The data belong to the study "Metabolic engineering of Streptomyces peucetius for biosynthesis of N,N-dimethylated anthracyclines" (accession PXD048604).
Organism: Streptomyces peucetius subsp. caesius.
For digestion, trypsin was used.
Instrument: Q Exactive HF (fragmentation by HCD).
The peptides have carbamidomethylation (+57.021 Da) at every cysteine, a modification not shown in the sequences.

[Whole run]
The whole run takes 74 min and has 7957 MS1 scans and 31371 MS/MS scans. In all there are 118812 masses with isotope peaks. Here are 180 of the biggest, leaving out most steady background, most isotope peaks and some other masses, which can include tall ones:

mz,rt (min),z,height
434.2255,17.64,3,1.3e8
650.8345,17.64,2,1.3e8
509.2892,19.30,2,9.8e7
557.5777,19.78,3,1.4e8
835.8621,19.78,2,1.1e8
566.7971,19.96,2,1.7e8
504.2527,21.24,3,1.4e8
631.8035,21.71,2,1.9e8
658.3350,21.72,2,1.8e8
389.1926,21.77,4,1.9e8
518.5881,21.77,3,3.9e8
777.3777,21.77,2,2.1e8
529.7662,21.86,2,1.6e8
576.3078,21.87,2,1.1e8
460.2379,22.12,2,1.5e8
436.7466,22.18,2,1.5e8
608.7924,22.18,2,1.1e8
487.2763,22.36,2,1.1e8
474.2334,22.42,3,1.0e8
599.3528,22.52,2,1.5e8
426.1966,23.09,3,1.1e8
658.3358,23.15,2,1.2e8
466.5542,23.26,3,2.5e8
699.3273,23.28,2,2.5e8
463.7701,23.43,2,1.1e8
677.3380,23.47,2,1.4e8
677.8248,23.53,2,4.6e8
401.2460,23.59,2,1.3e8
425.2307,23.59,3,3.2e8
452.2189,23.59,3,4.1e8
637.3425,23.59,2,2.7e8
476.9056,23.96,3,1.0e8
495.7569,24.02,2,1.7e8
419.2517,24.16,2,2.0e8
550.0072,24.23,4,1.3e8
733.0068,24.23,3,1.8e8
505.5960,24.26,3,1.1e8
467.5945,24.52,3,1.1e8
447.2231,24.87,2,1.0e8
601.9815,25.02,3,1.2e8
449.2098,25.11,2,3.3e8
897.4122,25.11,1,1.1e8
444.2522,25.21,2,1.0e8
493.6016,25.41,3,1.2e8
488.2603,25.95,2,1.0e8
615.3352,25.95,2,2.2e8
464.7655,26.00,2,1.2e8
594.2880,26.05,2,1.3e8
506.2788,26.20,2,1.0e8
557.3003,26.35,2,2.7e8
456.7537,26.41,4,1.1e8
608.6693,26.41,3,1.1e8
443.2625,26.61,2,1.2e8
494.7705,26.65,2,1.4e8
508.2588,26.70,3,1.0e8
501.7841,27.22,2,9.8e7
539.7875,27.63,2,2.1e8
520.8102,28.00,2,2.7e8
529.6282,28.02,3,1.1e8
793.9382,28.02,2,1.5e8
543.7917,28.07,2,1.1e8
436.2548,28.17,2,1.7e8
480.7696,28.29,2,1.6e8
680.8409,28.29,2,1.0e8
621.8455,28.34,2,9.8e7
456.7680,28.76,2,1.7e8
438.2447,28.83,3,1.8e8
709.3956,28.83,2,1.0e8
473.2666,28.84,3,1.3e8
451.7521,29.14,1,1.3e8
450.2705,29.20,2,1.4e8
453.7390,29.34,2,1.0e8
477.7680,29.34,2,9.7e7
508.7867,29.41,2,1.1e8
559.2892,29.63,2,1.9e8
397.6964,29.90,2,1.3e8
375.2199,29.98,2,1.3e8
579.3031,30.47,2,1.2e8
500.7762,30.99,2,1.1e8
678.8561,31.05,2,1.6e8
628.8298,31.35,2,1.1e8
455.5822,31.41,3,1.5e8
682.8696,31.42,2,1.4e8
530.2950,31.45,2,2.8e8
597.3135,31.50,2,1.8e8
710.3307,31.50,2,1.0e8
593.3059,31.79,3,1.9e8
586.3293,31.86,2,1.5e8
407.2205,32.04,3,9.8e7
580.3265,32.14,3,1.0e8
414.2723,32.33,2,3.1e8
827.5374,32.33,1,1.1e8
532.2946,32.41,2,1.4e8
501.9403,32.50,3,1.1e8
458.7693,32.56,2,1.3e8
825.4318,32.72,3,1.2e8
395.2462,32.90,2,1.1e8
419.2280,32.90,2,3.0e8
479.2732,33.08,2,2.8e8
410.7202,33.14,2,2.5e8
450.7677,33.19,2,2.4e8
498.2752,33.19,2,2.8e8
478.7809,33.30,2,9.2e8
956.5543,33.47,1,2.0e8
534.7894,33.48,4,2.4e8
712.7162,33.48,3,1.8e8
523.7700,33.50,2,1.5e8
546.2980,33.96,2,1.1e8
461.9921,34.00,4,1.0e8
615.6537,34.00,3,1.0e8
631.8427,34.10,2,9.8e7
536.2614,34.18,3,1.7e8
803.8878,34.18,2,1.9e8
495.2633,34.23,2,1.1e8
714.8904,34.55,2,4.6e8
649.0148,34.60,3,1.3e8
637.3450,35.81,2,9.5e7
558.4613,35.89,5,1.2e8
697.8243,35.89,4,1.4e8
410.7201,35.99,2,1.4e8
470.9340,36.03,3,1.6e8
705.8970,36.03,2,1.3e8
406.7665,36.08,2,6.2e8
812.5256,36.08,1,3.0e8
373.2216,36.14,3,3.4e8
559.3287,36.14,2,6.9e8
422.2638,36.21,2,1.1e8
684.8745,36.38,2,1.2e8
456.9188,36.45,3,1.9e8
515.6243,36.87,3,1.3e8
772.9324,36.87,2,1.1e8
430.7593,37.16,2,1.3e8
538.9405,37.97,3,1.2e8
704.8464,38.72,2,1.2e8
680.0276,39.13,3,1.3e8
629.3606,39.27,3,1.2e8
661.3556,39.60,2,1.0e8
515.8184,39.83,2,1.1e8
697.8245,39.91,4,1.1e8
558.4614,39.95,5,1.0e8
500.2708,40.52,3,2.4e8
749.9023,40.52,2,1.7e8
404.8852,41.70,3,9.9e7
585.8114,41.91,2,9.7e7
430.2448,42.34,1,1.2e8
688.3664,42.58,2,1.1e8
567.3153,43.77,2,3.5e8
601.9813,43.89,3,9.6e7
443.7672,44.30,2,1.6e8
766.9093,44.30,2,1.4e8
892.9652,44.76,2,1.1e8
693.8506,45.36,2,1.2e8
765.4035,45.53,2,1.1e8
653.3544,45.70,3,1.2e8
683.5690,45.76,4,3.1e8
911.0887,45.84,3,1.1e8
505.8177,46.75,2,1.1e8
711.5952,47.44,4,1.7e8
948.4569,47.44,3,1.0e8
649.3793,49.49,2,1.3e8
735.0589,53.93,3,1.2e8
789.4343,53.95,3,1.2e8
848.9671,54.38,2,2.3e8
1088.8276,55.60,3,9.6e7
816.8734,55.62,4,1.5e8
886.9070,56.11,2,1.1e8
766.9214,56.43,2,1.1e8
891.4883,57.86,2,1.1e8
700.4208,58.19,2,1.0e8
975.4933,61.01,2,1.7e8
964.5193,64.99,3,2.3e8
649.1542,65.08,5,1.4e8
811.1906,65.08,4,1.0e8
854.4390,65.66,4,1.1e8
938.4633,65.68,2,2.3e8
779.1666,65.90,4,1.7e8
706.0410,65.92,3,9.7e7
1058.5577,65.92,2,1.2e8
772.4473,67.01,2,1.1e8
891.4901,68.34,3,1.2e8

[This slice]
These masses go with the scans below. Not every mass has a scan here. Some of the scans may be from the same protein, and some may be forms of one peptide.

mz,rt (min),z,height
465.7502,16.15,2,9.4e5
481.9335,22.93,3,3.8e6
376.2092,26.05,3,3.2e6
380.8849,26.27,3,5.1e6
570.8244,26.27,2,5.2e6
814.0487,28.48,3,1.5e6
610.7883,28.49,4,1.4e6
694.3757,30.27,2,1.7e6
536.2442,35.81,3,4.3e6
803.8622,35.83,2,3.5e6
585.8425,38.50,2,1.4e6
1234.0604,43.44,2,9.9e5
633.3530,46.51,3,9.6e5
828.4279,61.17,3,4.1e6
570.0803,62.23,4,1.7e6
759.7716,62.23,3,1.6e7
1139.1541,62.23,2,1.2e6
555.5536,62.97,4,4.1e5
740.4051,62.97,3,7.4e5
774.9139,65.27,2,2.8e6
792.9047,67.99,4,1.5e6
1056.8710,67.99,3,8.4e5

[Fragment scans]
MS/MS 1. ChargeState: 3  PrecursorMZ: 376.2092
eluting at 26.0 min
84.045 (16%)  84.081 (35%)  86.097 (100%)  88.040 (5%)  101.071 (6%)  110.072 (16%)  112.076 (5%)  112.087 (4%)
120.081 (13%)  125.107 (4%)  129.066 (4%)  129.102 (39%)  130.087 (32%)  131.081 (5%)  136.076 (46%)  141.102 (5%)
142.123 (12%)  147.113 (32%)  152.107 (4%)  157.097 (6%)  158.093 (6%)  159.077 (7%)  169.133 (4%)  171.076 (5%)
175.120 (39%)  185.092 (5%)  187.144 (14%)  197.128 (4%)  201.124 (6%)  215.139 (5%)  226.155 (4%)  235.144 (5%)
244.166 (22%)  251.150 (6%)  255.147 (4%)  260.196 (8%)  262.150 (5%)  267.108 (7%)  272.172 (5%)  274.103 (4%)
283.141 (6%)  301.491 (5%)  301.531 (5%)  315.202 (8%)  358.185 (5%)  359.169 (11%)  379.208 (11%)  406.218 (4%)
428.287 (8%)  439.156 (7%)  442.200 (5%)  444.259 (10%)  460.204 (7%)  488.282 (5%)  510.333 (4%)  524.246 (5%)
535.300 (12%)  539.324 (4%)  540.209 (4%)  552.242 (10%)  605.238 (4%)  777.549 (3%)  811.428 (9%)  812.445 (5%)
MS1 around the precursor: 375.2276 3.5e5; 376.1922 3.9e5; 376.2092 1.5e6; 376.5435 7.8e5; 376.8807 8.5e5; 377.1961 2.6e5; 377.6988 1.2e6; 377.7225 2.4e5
First choice: LTTGDEHIIK (confident, 99%)
Marked peaks: 84.045 imm(E-H2O); 84.081 imm(K-NH3); 86.097 imm(L/I); 88.040 imm(D); 110.072 imm(H); 129.102 y(1)-H2O; 130.087 y(1)-NH3; 147.113 y(1); 187.144 y(3)++; 197.128 b(2)-H2O; 215.139 b(2); 260.196 y(2); 274.103 TGD internal; 406.218 y(7)++; 439.156 GDEH internal; 510.333 y(4); 811.428 y(7)

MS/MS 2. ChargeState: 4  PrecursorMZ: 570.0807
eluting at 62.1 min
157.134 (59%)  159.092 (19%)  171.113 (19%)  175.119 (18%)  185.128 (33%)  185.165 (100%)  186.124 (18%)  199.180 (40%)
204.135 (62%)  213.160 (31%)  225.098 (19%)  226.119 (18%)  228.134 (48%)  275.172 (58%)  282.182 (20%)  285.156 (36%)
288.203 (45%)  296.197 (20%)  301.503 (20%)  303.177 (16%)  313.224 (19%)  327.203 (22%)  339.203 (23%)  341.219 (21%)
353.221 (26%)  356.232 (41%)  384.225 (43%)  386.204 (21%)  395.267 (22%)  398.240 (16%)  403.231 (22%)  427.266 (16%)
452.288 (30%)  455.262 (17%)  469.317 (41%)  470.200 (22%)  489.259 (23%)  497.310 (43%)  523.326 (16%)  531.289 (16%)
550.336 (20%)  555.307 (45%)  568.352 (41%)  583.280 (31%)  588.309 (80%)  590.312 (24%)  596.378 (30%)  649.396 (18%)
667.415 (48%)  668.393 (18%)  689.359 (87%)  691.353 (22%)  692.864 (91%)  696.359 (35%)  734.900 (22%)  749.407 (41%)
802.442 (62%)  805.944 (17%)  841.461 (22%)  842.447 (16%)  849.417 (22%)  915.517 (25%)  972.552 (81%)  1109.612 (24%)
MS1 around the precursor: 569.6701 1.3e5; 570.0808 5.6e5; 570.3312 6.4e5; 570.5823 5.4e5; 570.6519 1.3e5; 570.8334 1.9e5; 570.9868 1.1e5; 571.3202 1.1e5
First choice: VLGGLGVAIISTSHGLLTGQQAGK (confident, 99%)
Marked peaks: 157.134 AI-CO internal; 171.113 LG internal; 185.128 AI internal; 185.165 a(2); 186.124 y(2)-H2O; 204.135 y(2); 213.160 b(2); 225.098 SH internal; 228.134 LGG internal; 275.172 y(3); 285.156 GGLG internal; 327.203 b(4); 341.219 LGGL internal; 386.204 y(4)-NH3; 403.231 y(4); 469.317 a(6); 497.310 b(6); 531.289 y(5); 555.307 y(11)++; 588.309 y(6); 590.312 y(12)-NH3++; 596.378 b(7); 667.415 b(8); 689.359 y(7); 692.864 y(14)++; 749.407 y(15)++; 802.442 y(8); 805.944 y(16)++; 841.461 y(17)++; 972.552 y(10); 1109.612 y(11)
Further peaks fit a co-eluting peptide: AGIPPLQALSATTWGAR [z=3] - 175.119 y(1); 303.177 y(3); 339.203 b(4); 489.259 y(4); 691.353 y(6); 849.417 y(8)

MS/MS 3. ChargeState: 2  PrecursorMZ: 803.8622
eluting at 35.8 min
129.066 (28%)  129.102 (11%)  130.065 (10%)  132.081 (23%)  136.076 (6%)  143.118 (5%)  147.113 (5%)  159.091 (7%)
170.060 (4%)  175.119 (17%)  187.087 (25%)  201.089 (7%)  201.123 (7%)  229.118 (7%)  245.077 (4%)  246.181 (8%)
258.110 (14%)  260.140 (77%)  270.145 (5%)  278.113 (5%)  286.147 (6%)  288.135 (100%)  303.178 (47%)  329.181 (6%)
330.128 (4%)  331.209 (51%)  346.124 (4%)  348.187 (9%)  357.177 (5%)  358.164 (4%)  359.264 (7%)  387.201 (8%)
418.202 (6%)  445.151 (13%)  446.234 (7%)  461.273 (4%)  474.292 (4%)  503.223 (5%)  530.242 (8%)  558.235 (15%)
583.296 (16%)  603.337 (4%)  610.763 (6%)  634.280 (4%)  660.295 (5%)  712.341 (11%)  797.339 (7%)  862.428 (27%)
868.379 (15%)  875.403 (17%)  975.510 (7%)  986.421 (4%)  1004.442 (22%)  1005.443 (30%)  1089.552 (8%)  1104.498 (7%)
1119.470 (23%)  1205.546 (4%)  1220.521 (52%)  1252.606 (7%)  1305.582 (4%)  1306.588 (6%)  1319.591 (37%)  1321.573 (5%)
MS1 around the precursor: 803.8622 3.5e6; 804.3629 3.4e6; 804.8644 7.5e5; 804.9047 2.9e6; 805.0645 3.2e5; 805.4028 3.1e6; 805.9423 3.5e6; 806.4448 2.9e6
First choice: TWVTDEYEHDGVR (confident, 99%)
Marked peaks: 136.076 imm(Y); 159.091 imm(W); 175.119 y(1); 201.123 VT internal; 245.077 DE internal; 260.140 a(2); 288.135 b(2); 331.209 y(3); 346.124 TDE internal; 387.201 b(3); 446.234 y(4); 583.296 y(5); 610.763 y(10)++; 660.295 y(11)++; 712.341 y(6); 875.403 y(7); 1004.442 y(8); 1119.470 y(9); 1220.521 y(10); 1319.591 y(11)

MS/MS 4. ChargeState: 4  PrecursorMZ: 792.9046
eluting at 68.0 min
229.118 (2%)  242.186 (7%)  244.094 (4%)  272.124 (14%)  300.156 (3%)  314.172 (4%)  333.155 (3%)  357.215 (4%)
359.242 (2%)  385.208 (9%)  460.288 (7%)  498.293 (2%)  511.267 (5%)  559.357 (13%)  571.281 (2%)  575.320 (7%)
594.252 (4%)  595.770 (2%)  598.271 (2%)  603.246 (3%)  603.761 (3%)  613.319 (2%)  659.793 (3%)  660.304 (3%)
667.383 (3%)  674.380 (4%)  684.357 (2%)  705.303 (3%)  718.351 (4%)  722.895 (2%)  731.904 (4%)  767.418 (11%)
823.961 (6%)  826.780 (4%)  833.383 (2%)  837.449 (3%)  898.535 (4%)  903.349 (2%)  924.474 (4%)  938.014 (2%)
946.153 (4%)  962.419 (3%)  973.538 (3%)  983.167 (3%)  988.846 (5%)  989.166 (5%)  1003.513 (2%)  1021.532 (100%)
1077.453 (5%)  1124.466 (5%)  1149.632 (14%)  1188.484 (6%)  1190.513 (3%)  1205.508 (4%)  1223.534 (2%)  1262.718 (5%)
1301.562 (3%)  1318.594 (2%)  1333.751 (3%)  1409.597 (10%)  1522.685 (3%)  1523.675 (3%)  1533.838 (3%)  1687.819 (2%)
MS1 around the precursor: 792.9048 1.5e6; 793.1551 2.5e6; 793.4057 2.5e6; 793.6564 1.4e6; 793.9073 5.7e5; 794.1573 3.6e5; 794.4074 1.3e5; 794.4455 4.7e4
First choice: unidentified

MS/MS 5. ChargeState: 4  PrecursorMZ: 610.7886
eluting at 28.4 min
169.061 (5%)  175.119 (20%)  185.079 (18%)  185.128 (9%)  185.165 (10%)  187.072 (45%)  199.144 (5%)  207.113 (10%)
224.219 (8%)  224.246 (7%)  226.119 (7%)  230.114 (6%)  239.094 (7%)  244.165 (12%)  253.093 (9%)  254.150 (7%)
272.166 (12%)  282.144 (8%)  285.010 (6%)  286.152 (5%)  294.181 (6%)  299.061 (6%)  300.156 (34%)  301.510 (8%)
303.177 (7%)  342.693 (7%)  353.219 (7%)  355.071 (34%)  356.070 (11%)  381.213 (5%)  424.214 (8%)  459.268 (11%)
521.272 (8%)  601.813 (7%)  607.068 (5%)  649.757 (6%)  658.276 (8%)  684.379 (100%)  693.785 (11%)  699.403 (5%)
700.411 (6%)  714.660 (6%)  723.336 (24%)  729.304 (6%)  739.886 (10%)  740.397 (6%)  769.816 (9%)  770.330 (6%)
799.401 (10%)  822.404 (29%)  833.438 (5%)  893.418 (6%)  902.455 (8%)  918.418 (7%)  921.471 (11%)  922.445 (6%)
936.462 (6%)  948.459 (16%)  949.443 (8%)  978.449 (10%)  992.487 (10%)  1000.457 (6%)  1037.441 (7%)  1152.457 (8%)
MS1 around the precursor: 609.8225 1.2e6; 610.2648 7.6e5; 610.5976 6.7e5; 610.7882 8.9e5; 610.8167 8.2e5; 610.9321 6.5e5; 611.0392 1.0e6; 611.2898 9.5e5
First choice: N[Deamidated]ALAAYDDQERQQHDPQGVGAR (probable, 90%)
Marked peaks: 169.061 b(2)-H2O; 175.119 y(1); 187.072 b(2); 282.144 b(3)-H2O; 286.152 y(3)-NH3; 300.156 b(3); 303.177 y(3); 342.693 y(7)++; 424.214 b(5)-H2O; 459.268 y(5); 684.379 y(7); 799.401 y(8); 918.418 y(16)++; 936.462 y(9)

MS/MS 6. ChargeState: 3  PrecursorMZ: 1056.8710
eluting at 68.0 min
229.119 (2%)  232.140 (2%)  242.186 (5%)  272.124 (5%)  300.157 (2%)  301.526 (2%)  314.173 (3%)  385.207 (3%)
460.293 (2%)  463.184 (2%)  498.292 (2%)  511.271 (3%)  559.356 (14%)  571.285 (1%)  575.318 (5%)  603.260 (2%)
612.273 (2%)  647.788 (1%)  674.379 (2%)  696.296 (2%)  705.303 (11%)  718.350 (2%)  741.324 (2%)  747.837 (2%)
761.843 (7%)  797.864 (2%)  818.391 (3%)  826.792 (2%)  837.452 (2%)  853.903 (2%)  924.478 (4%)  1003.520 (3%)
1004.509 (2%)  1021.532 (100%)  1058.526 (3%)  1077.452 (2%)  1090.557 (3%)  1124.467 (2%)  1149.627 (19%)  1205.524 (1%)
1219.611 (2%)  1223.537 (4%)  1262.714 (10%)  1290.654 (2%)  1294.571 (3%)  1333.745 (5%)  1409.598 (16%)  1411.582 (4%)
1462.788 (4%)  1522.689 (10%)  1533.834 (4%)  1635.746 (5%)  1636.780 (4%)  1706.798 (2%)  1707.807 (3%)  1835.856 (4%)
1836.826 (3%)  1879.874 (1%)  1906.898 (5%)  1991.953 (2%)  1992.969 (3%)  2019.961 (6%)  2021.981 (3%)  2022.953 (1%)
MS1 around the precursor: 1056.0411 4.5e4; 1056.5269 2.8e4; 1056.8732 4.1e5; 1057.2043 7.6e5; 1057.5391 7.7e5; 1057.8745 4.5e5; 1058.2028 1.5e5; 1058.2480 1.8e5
First choice: unassigned

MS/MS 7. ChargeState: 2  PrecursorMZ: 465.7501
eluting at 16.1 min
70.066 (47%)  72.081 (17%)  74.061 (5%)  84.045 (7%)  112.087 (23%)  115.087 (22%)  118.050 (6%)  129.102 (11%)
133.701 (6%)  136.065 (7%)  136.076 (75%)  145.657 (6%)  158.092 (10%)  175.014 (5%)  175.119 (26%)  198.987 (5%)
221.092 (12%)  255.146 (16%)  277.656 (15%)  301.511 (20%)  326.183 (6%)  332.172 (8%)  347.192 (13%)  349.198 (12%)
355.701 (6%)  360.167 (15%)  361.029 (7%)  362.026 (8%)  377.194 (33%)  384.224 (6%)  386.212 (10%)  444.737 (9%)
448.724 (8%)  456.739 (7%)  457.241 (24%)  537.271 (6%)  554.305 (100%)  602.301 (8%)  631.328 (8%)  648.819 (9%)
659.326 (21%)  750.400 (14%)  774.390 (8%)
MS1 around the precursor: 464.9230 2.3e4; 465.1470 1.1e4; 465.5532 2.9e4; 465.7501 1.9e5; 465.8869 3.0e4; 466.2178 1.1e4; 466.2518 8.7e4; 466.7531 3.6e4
First choice: YGRPAGGPR (confident, 99%)
Marked peaks: 70.066 imm(P); 112.087 imm(R-NH3); 136.076 imm(Y); 158.092 y(1)-NH3; 175.119 y(1); 221.092 b(2); 255.146 y(2)-NH3; 277.656 y(6)++; 347.192 y(7)-NH3++; 349.198 a(3); 355.701 y(7)++; 360.167 b(3)-NH3; 377.194 b(3); 386.212 y(4); 456.739 p-H2O++; 457.241 p-NH3++; 537.271 y(6)-NH3; 554.305 y(6); 602.301 b(6); 631.328 a(7); 659.326 b(7); 750.400 y(8)-NH3

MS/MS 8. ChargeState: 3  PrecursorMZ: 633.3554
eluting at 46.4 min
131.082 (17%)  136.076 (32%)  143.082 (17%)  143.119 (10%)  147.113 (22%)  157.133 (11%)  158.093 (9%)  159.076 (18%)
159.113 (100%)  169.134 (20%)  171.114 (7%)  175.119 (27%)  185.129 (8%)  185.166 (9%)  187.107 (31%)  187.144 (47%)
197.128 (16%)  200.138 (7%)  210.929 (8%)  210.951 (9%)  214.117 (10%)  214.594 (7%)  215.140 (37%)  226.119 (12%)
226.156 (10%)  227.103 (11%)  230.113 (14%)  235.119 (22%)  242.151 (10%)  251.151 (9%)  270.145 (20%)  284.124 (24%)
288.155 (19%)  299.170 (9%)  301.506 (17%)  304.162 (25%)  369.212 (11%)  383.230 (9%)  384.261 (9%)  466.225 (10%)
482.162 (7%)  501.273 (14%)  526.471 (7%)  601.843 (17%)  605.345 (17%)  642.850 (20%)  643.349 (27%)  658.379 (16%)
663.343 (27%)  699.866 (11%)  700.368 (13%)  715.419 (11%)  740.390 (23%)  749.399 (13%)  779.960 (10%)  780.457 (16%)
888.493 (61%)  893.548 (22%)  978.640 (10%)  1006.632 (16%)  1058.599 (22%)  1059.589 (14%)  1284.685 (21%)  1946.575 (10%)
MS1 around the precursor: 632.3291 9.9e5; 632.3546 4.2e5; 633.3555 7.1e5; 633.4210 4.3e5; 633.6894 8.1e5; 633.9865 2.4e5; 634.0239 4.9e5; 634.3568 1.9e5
First choice: SVTLVNPEGLPKPEVYR (confident, 99%)
Marked peaks: 136.076 imm(Y); 143.119 GL-CO internal; 158.093 y(1)-NH3; 159.113 a(2); 171.114 GL internal; 175.119 y(1); 187.107 b(2); 187.144 TL-CO internal; 197.128 TL-H2O internal; 214.117 VN internal; 215.140 TL internal; 226.156 PK internal; 227.103 PE internal; 270.145 b(3)-H2O; 284.124 PEG internal; 288.155 b(3); 383.230 b(4)-H2O; 642.850 y(11)++; 643.349 y(11)++ isotope; 663.343 y(5); 699.866 y(12)++; 700.368 y(12)++ isotope; 749.399 y(13)++; 888.493 y(7); 1058.599 y(9); 1284.685 y(11)

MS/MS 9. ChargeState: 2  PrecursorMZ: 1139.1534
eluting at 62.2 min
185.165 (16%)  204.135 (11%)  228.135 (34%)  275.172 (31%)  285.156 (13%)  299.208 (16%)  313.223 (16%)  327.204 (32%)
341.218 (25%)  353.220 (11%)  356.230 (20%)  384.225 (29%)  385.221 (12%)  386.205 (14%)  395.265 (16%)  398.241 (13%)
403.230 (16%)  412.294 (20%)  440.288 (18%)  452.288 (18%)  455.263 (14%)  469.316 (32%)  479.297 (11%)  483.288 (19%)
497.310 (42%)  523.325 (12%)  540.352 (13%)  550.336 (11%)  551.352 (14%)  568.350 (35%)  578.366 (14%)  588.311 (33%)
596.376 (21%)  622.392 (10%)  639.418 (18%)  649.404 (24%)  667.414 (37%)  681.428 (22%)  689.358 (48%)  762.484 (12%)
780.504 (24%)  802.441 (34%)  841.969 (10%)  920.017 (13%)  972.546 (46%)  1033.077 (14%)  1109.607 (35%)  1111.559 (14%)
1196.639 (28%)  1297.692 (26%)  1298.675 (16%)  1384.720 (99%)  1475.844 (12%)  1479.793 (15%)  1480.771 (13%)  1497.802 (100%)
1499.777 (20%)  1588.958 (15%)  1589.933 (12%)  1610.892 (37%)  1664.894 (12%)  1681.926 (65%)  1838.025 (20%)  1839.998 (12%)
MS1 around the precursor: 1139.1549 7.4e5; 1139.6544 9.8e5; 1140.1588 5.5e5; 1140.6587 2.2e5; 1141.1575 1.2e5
The same neutral mass as scan 2, at another charge and at about the same time. The peaks in common include scan 2's y(2), y(3), y(4), y(6), y(7), y(8), y(10) and y(11).
First choice: VLGGLGVAIISTSHGLLTGQQAGK (confident, 99%)
Marked peaks: 185.165 a(2); 204.135 y(2); 228.135 LGG internal; 275.172 y(3); 285.156 GGLG internal; 299.208 a(4); 327.204 b(4); 341.218 LGGL internal; 385.221 y(4)-H2O; 386.205 y(4)-NH3; 403.230 y(4); 412.294 a(5); 440.288 b(5); 469.316 a(6); 479.297 b(6)-H2O; 497.310 b(6); 578.366 b(7)-H2O; 588.311 y(6); 596.376 b(7); 639.418 a(8); 649.404 b(8)-H2O; 667.414 b(8); 689.358 y(7); 762.484 b(9)-H2O; 780.504 b(9); 802.441 y(8); 972.546 y(10); 1033.077 y(22)++; 1109.607 y(11); 1196.639 y(12); 1297.692 y(13); 1384.720 y(14); 1479.793 y(15)-H2O; 1480.771 y(15)-NH3; 1497.802 y(15); 1588.958 b(17); 1610.892 y(16); 1664.894 y(17)-NH3; 1681.926 y(17); 1838.025 y(19)

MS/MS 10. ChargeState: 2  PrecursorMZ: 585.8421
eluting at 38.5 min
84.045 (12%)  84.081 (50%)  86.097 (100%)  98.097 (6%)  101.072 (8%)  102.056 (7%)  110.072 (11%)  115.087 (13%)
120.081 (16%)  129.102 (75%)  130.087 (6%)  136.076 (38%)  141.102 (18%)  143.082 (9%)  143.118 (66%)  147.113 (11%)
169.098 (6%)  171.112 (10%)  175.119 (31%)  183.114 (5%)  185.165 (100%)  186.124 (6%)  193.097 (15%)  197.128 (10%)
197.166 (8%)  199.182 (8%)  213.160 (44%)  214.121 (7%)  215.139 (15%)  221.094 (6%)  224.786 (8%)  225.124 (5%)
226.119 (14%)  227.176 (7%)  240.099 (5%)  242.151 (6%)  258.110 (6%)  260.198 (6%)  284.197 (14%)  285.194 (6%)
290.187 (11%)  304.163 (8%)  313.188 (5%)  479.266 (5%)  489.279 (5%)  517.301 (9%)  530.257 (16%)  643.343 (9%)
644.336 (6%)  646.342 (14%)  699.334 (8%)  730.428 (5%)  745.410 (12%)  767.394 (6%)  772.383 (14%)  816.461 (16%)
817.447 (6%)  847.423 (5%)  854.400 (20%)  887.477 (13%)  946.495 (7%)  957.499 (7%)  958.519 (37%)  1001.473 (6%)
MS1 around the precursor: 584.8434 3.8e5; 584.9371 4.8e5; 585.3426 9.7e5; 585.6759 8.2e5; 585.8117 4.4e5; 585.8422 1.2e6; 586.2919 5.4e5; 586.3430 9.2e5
First choice: LVAAAVEQEIK (confident, 99%)
Marked peaks: 84.045 imm(E-H2O); 84.081 imm(K-NH3); 86.097 imm(L/I); 101.072 imm(Q); 102.056 imm(E); 129.102 y(1)-H2O; 130.087 y(1)-NH3; 147.113 y(1); 185.165 a(2); 213.160 b(2); 214.121 AAA internal; 242.151 VAA internal; 260.198 y(2); 284.197 b(3); 313.188 VAAA internal; 517.301 y(4); 646.342 y(5); 745.410 y(6); 887.477 y(8); 958.519 y(9)

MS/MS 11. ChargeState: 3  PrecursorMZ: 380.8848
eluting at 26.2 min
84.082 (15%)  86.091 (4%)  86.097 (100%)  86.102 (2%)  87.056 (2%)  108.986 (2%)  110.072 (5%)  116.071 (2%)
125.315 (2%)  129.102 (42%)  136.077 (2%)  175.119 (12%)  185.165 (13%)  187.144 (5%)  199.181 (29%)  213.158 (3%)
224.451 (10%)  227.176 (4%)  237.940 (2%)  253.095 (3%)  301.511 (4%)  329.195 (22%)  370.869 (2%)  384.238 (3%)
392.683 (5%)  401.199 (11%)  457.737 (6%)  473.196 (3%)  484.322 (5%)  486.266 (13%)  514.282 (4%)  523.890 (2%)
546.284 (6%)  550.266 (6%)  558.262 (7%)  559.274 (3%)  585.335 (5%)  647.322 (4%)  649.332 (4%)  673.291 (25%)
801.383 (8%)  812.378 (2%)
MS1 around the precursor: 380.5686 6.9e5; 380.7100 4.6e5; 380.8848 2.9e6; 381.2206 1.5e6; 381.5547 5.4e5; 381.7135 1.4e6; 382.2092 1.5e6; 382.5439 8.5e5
First choice: LLLKDNDGPR (confident, 99%)
Marked peaks: 84.082 imm(K-NH3); 86.097 imm(L/I); 87.056 imm(N); 175.119 y(1); 199.181 a(2); 227.176 b(2); 329.195 y(3); 392.683 y(7)-NH3++; 401.199 y(7)++; 457.737 y(8)++; 473.196 KDND internal; 514.282 y(9)++; 558.262 y(5); 673.291 y(6); 801.383 y(7)

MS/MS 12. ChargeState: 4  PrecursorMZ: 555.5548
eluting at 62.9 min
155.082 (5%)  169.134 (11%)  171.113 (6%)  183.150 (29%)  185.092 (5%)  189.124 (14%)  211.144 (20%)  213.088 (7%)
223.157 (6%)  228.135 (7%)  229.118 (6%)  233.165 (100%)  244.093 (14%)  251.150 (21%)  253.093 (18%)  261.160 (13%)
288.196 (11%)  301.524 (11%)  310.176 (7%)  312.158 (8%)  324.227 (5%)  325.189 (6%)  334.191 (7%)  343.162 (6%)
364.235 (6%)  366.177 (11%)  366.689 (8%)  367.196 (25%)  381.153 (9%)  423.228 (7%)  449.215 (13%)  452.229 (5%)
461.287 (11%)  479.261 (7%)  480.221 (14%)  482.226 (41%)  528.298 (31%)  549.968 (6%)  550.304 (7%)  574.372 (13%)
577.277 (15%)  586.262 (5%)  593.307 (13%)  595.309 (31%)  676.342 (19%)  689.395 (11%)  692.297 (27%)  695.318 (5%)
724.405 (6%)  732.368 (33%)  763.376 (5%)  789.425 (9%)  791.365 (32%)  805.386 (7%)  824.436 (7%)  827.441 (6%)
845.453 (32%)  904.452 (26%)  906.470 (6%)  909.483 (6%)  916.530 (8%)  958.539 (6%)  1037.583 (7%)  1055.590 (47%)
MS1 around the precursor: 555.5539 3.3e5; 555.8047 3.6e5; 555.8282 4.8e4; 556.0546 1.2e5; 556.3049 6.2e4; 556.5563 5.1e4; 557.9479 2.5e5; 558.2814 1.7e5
First choice: FLDPVHDGAVLPILHLN[Deamidated]GYK (confident, 99%)
Marked peaks: 171.113 AV internal; 183.150 LP-CO internal; 185.092 DP-CO internal; 211.144 LP internal; 213.088 DP internal; 223.157 LH-CO internal; 228.135 GAV internal; 229.118 LD internal; 233.165 a(2); 244.093 DGA internal; 251.150 LH internal; 253.093 HD internal; 261.160 b(2); 310.176 y(2); 312.158 DPV internal; 324.227 LPI internal; 343.162 DGAV internal; 364.235 ILH internal; 366.177 HLN[Deamidated] internal; 366.689 y(6)++; 367.196 y(3); 381.153 HDGA internal; 423.228 y(7)++; 449.215 DPVH internal; 461.287 PILH internal; 479.261 LHLN[Deamidated] internal; 482.226 y(4); 528.298 y(9)++; 549.968 y(15)+++; 550.304 y(15)+++ isotope; 574.372 PILHL internal; 577.277 PVHDGA internal; 595.309 y(5); 689.395 PILHLN[Deamidated] internal; 732.368 y(6); 845.453 y(7); 958.539 y(8); 1055.590 y(9)

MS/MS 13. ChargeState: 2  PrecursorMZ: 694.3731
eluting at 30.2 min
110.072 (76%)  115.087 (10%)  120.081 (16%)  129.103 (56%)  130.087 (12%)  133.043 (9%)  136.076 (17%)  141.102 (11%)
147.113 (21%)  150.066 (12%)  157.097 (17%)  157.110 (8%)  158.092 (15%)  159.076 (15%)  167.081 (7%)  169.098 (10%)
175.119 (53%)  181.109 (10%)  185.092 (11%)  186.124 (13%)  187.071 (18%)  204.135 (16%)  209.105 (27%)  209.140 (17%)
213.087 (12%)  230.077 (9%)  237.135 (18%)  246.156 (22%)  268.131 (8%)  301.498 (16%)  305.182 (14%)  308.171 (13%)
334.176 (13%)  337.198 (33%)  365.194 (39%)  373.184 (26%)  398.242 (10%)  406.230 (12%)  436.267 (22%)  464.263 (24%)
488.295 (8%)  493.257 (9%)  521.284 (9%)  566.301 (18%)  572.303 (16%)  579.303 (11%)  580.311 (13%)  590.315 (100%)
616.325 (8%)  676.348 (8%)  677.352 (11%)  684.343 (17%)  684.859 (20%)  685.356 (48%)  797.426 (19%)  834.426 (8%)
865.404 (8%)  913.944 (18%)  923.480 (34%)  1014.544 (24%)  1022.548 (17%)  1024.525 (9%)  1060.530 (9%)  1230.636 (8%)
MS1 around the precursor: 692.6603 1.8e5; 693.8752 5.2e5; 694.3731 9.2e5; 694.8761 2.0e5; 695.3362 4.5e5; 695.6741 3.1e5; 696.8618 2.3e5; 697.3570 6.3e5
First choice: GVAHVGYIPSTTGK via the M+1 peak (confident, 99%)
Marked peaks: 110.072 imm(H); 129.103 a(2); 130.087 y(1)-NH3; 136.076 imm(Y); 147.113 y(1); 157.097 b(2); 159.076 TG internal; 167.081 PS-H2O internal; 181.109 AH-CO internal; 185.092 PS internal; 186.124 y(2)-H2O; 204.135 y(2); 209.105 AH internal; 209.140 HV-CO internal; 237.135 HV internal; 305.182 y(3); 308.171 VAH internal; 334.176 GYI internal; 337.198 a(4); 365.194 b(4); 406.230 y(4); 436.267 a(5); 464.263 b(5); 493.257 y(5); 521.284 b(6); 572.303 y(6)-H2O; 580.311 y(11)++; 590.315 y(6); 684.343 b(7); 684.859 p-H2O++; 685.356 p-NH3++; 797.426 b(8); 923.480 y(9); 1022.548 y(10); 1230.636 y(12)

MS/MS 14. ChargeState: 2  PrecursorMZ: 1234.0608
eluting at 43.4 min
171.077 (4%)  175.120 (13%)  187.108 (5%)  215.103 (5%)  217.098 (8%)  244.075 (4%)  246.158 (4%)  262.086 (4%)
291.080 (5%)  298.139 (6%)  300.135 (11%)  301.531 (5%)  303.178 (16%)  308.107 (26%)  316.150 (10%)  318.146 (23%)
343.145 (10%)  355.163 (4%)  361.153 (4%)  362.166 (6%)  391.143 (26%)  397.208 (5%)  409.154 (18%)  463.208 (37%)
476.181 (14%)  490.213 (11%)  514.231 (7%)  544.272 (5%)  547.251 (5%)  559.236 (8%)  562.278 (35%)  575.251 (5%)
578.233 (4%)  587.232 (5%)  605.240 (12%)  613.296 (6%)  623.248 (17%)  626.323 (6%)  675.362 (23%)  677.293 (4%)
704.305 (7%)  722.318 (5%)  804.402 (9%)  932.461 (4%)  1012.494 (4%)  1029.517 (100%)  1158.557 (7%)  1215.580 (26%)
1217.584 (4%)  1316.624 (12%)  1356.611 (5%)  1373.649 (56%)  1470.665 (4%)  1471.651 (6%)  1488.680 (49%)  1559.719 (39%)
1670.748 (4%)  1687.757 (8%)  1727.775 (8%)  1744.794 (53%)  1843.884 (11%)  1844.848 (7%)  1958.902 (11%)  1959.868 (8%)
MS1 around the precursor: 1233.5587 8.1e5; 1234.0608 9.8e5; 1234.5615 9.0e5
First choice: FCTVDVGQAN[Deamidated]GTGEPQEIVCGAR via the M+1 peak (probable, 90%)
Marked peaks: 175.120 y(1); 187.108 VD-CO internal; 215.103 VD internal; 244.075 CT-H2O internal; 246.158 y(2); 262.086 CT internal; 298.139 TVD-H2O internal; 303.178 y(3); 308.107 b(2); 316.150 TVD internal; 343.145 CTV-H2O internal; 355.163 EPQ internal; 361.153 CTV internal; 391.143 b(3)-H2O; 409.154 b(3); 463.208 y(4); 476.181 CTVD internal; 490.213 b(4)-H2O; 562.278 y(5); 605.240 b(5)-H2O; 623.248 b(5); 675.362 y(6); 704.305 b(6)-H2O; 722.318 b(6); 804.402 y(7); 932.461 y(8); 1012.494 y(9)-NH3; 1029.517 y(9); 1158.557 y(10); 1215.580 y(11); 1316.624 y(12); 1356.611 y(13)-NH3; 1373.649 y(13); 1470.665 y(14)-H2O; 1471.651 y(14)-NH3; 1488.680 y(14); 1559.719 y(15); 1670.748 y(16)-NH3; 1687.757 y(16); 1727.775 y(17)-NH3; 1744.794 y(17); 1958.902 y(19)

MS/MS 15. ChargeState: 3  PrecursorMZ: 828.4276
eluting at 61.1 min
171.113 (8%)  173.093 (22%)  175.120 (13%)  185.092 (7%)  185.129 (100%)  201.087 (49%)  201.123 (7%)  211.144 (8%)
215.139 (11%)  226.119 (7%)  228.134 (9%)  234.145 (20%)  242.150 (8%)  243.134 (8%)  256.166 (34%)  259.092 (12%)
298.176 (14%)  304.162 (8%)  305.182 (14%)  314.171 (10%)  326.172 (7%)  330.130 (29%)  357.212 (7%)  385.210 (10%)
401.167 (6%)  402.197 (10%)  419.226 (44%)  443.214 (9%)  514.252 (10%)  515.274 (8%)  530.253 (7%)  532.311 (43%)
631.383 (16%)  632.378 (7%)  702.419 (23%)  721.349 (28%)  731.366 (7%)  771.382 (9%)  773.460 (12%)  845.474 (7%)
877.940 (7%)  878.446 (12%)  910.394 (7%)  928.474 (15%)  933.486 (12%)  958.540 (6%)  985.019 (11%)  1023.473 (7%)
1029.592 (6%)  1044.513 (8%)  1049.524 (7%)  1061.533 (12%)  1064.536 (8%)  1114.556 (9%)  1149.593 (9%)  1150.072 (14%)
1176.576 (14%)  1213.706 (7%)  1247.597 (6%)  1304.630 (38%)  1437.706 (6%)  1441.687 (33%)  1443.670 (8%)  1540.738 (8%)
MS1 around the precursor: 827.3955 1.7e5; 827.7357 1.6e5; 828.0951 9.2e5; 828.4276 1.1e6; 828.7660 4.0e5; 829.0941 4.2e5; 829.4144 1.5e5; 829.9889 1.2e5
First choice: unidentified

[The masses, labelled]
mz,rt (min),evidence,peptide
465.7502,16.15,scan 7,YGRPAGGPR
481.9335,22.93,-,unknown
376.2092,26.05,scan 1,LTTGDEHIIK
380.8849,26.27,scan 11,LLLKDNDGPR
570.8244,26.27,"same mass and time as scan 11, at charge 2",LLLKDNDGPR
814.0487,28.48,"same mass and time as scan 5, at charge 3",N[Deamidated]ALAAYDDQERQQHDPQGVGAR
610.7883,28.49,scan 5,N[Deamidated]ALAAYDDQERQQHDPQGVGAR
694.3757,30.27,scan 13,GVAHVGYIPSTTGK via the M+1 peak
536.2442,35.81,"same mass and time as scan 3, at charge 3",TWVTDEYEHDGVR
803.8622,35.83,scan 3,TWVTDEYEHDGVR
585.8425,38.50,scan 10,LVAAAVEQEIK
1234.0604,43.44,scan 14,FCTVDVGQAN[Deamidated]GTGEPQEIVCGAR via the M+1 peak
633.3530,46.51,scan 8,SVTLVNPEGLPKPEVYR
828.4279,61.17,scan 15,unknown
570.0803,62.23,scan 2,VLGGLGVAIISTSHGLLTGQQAGK
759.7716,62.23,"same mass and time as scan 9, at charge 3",VLGGLGVAIISTSHGLLTGQQAGK
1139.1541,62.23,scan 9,VLGGLGVAIISTSHGLLTGQQAGK
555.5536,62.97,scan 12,FLDPVHDGAVLPILHLN[Deamidated]GYK
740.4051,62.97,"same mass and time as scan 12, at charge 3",FLDPVHDGAVLPILHLN[Deamidated]GYK
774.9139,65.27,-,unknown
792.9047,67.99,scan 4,unknown
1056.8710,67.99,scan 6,unknown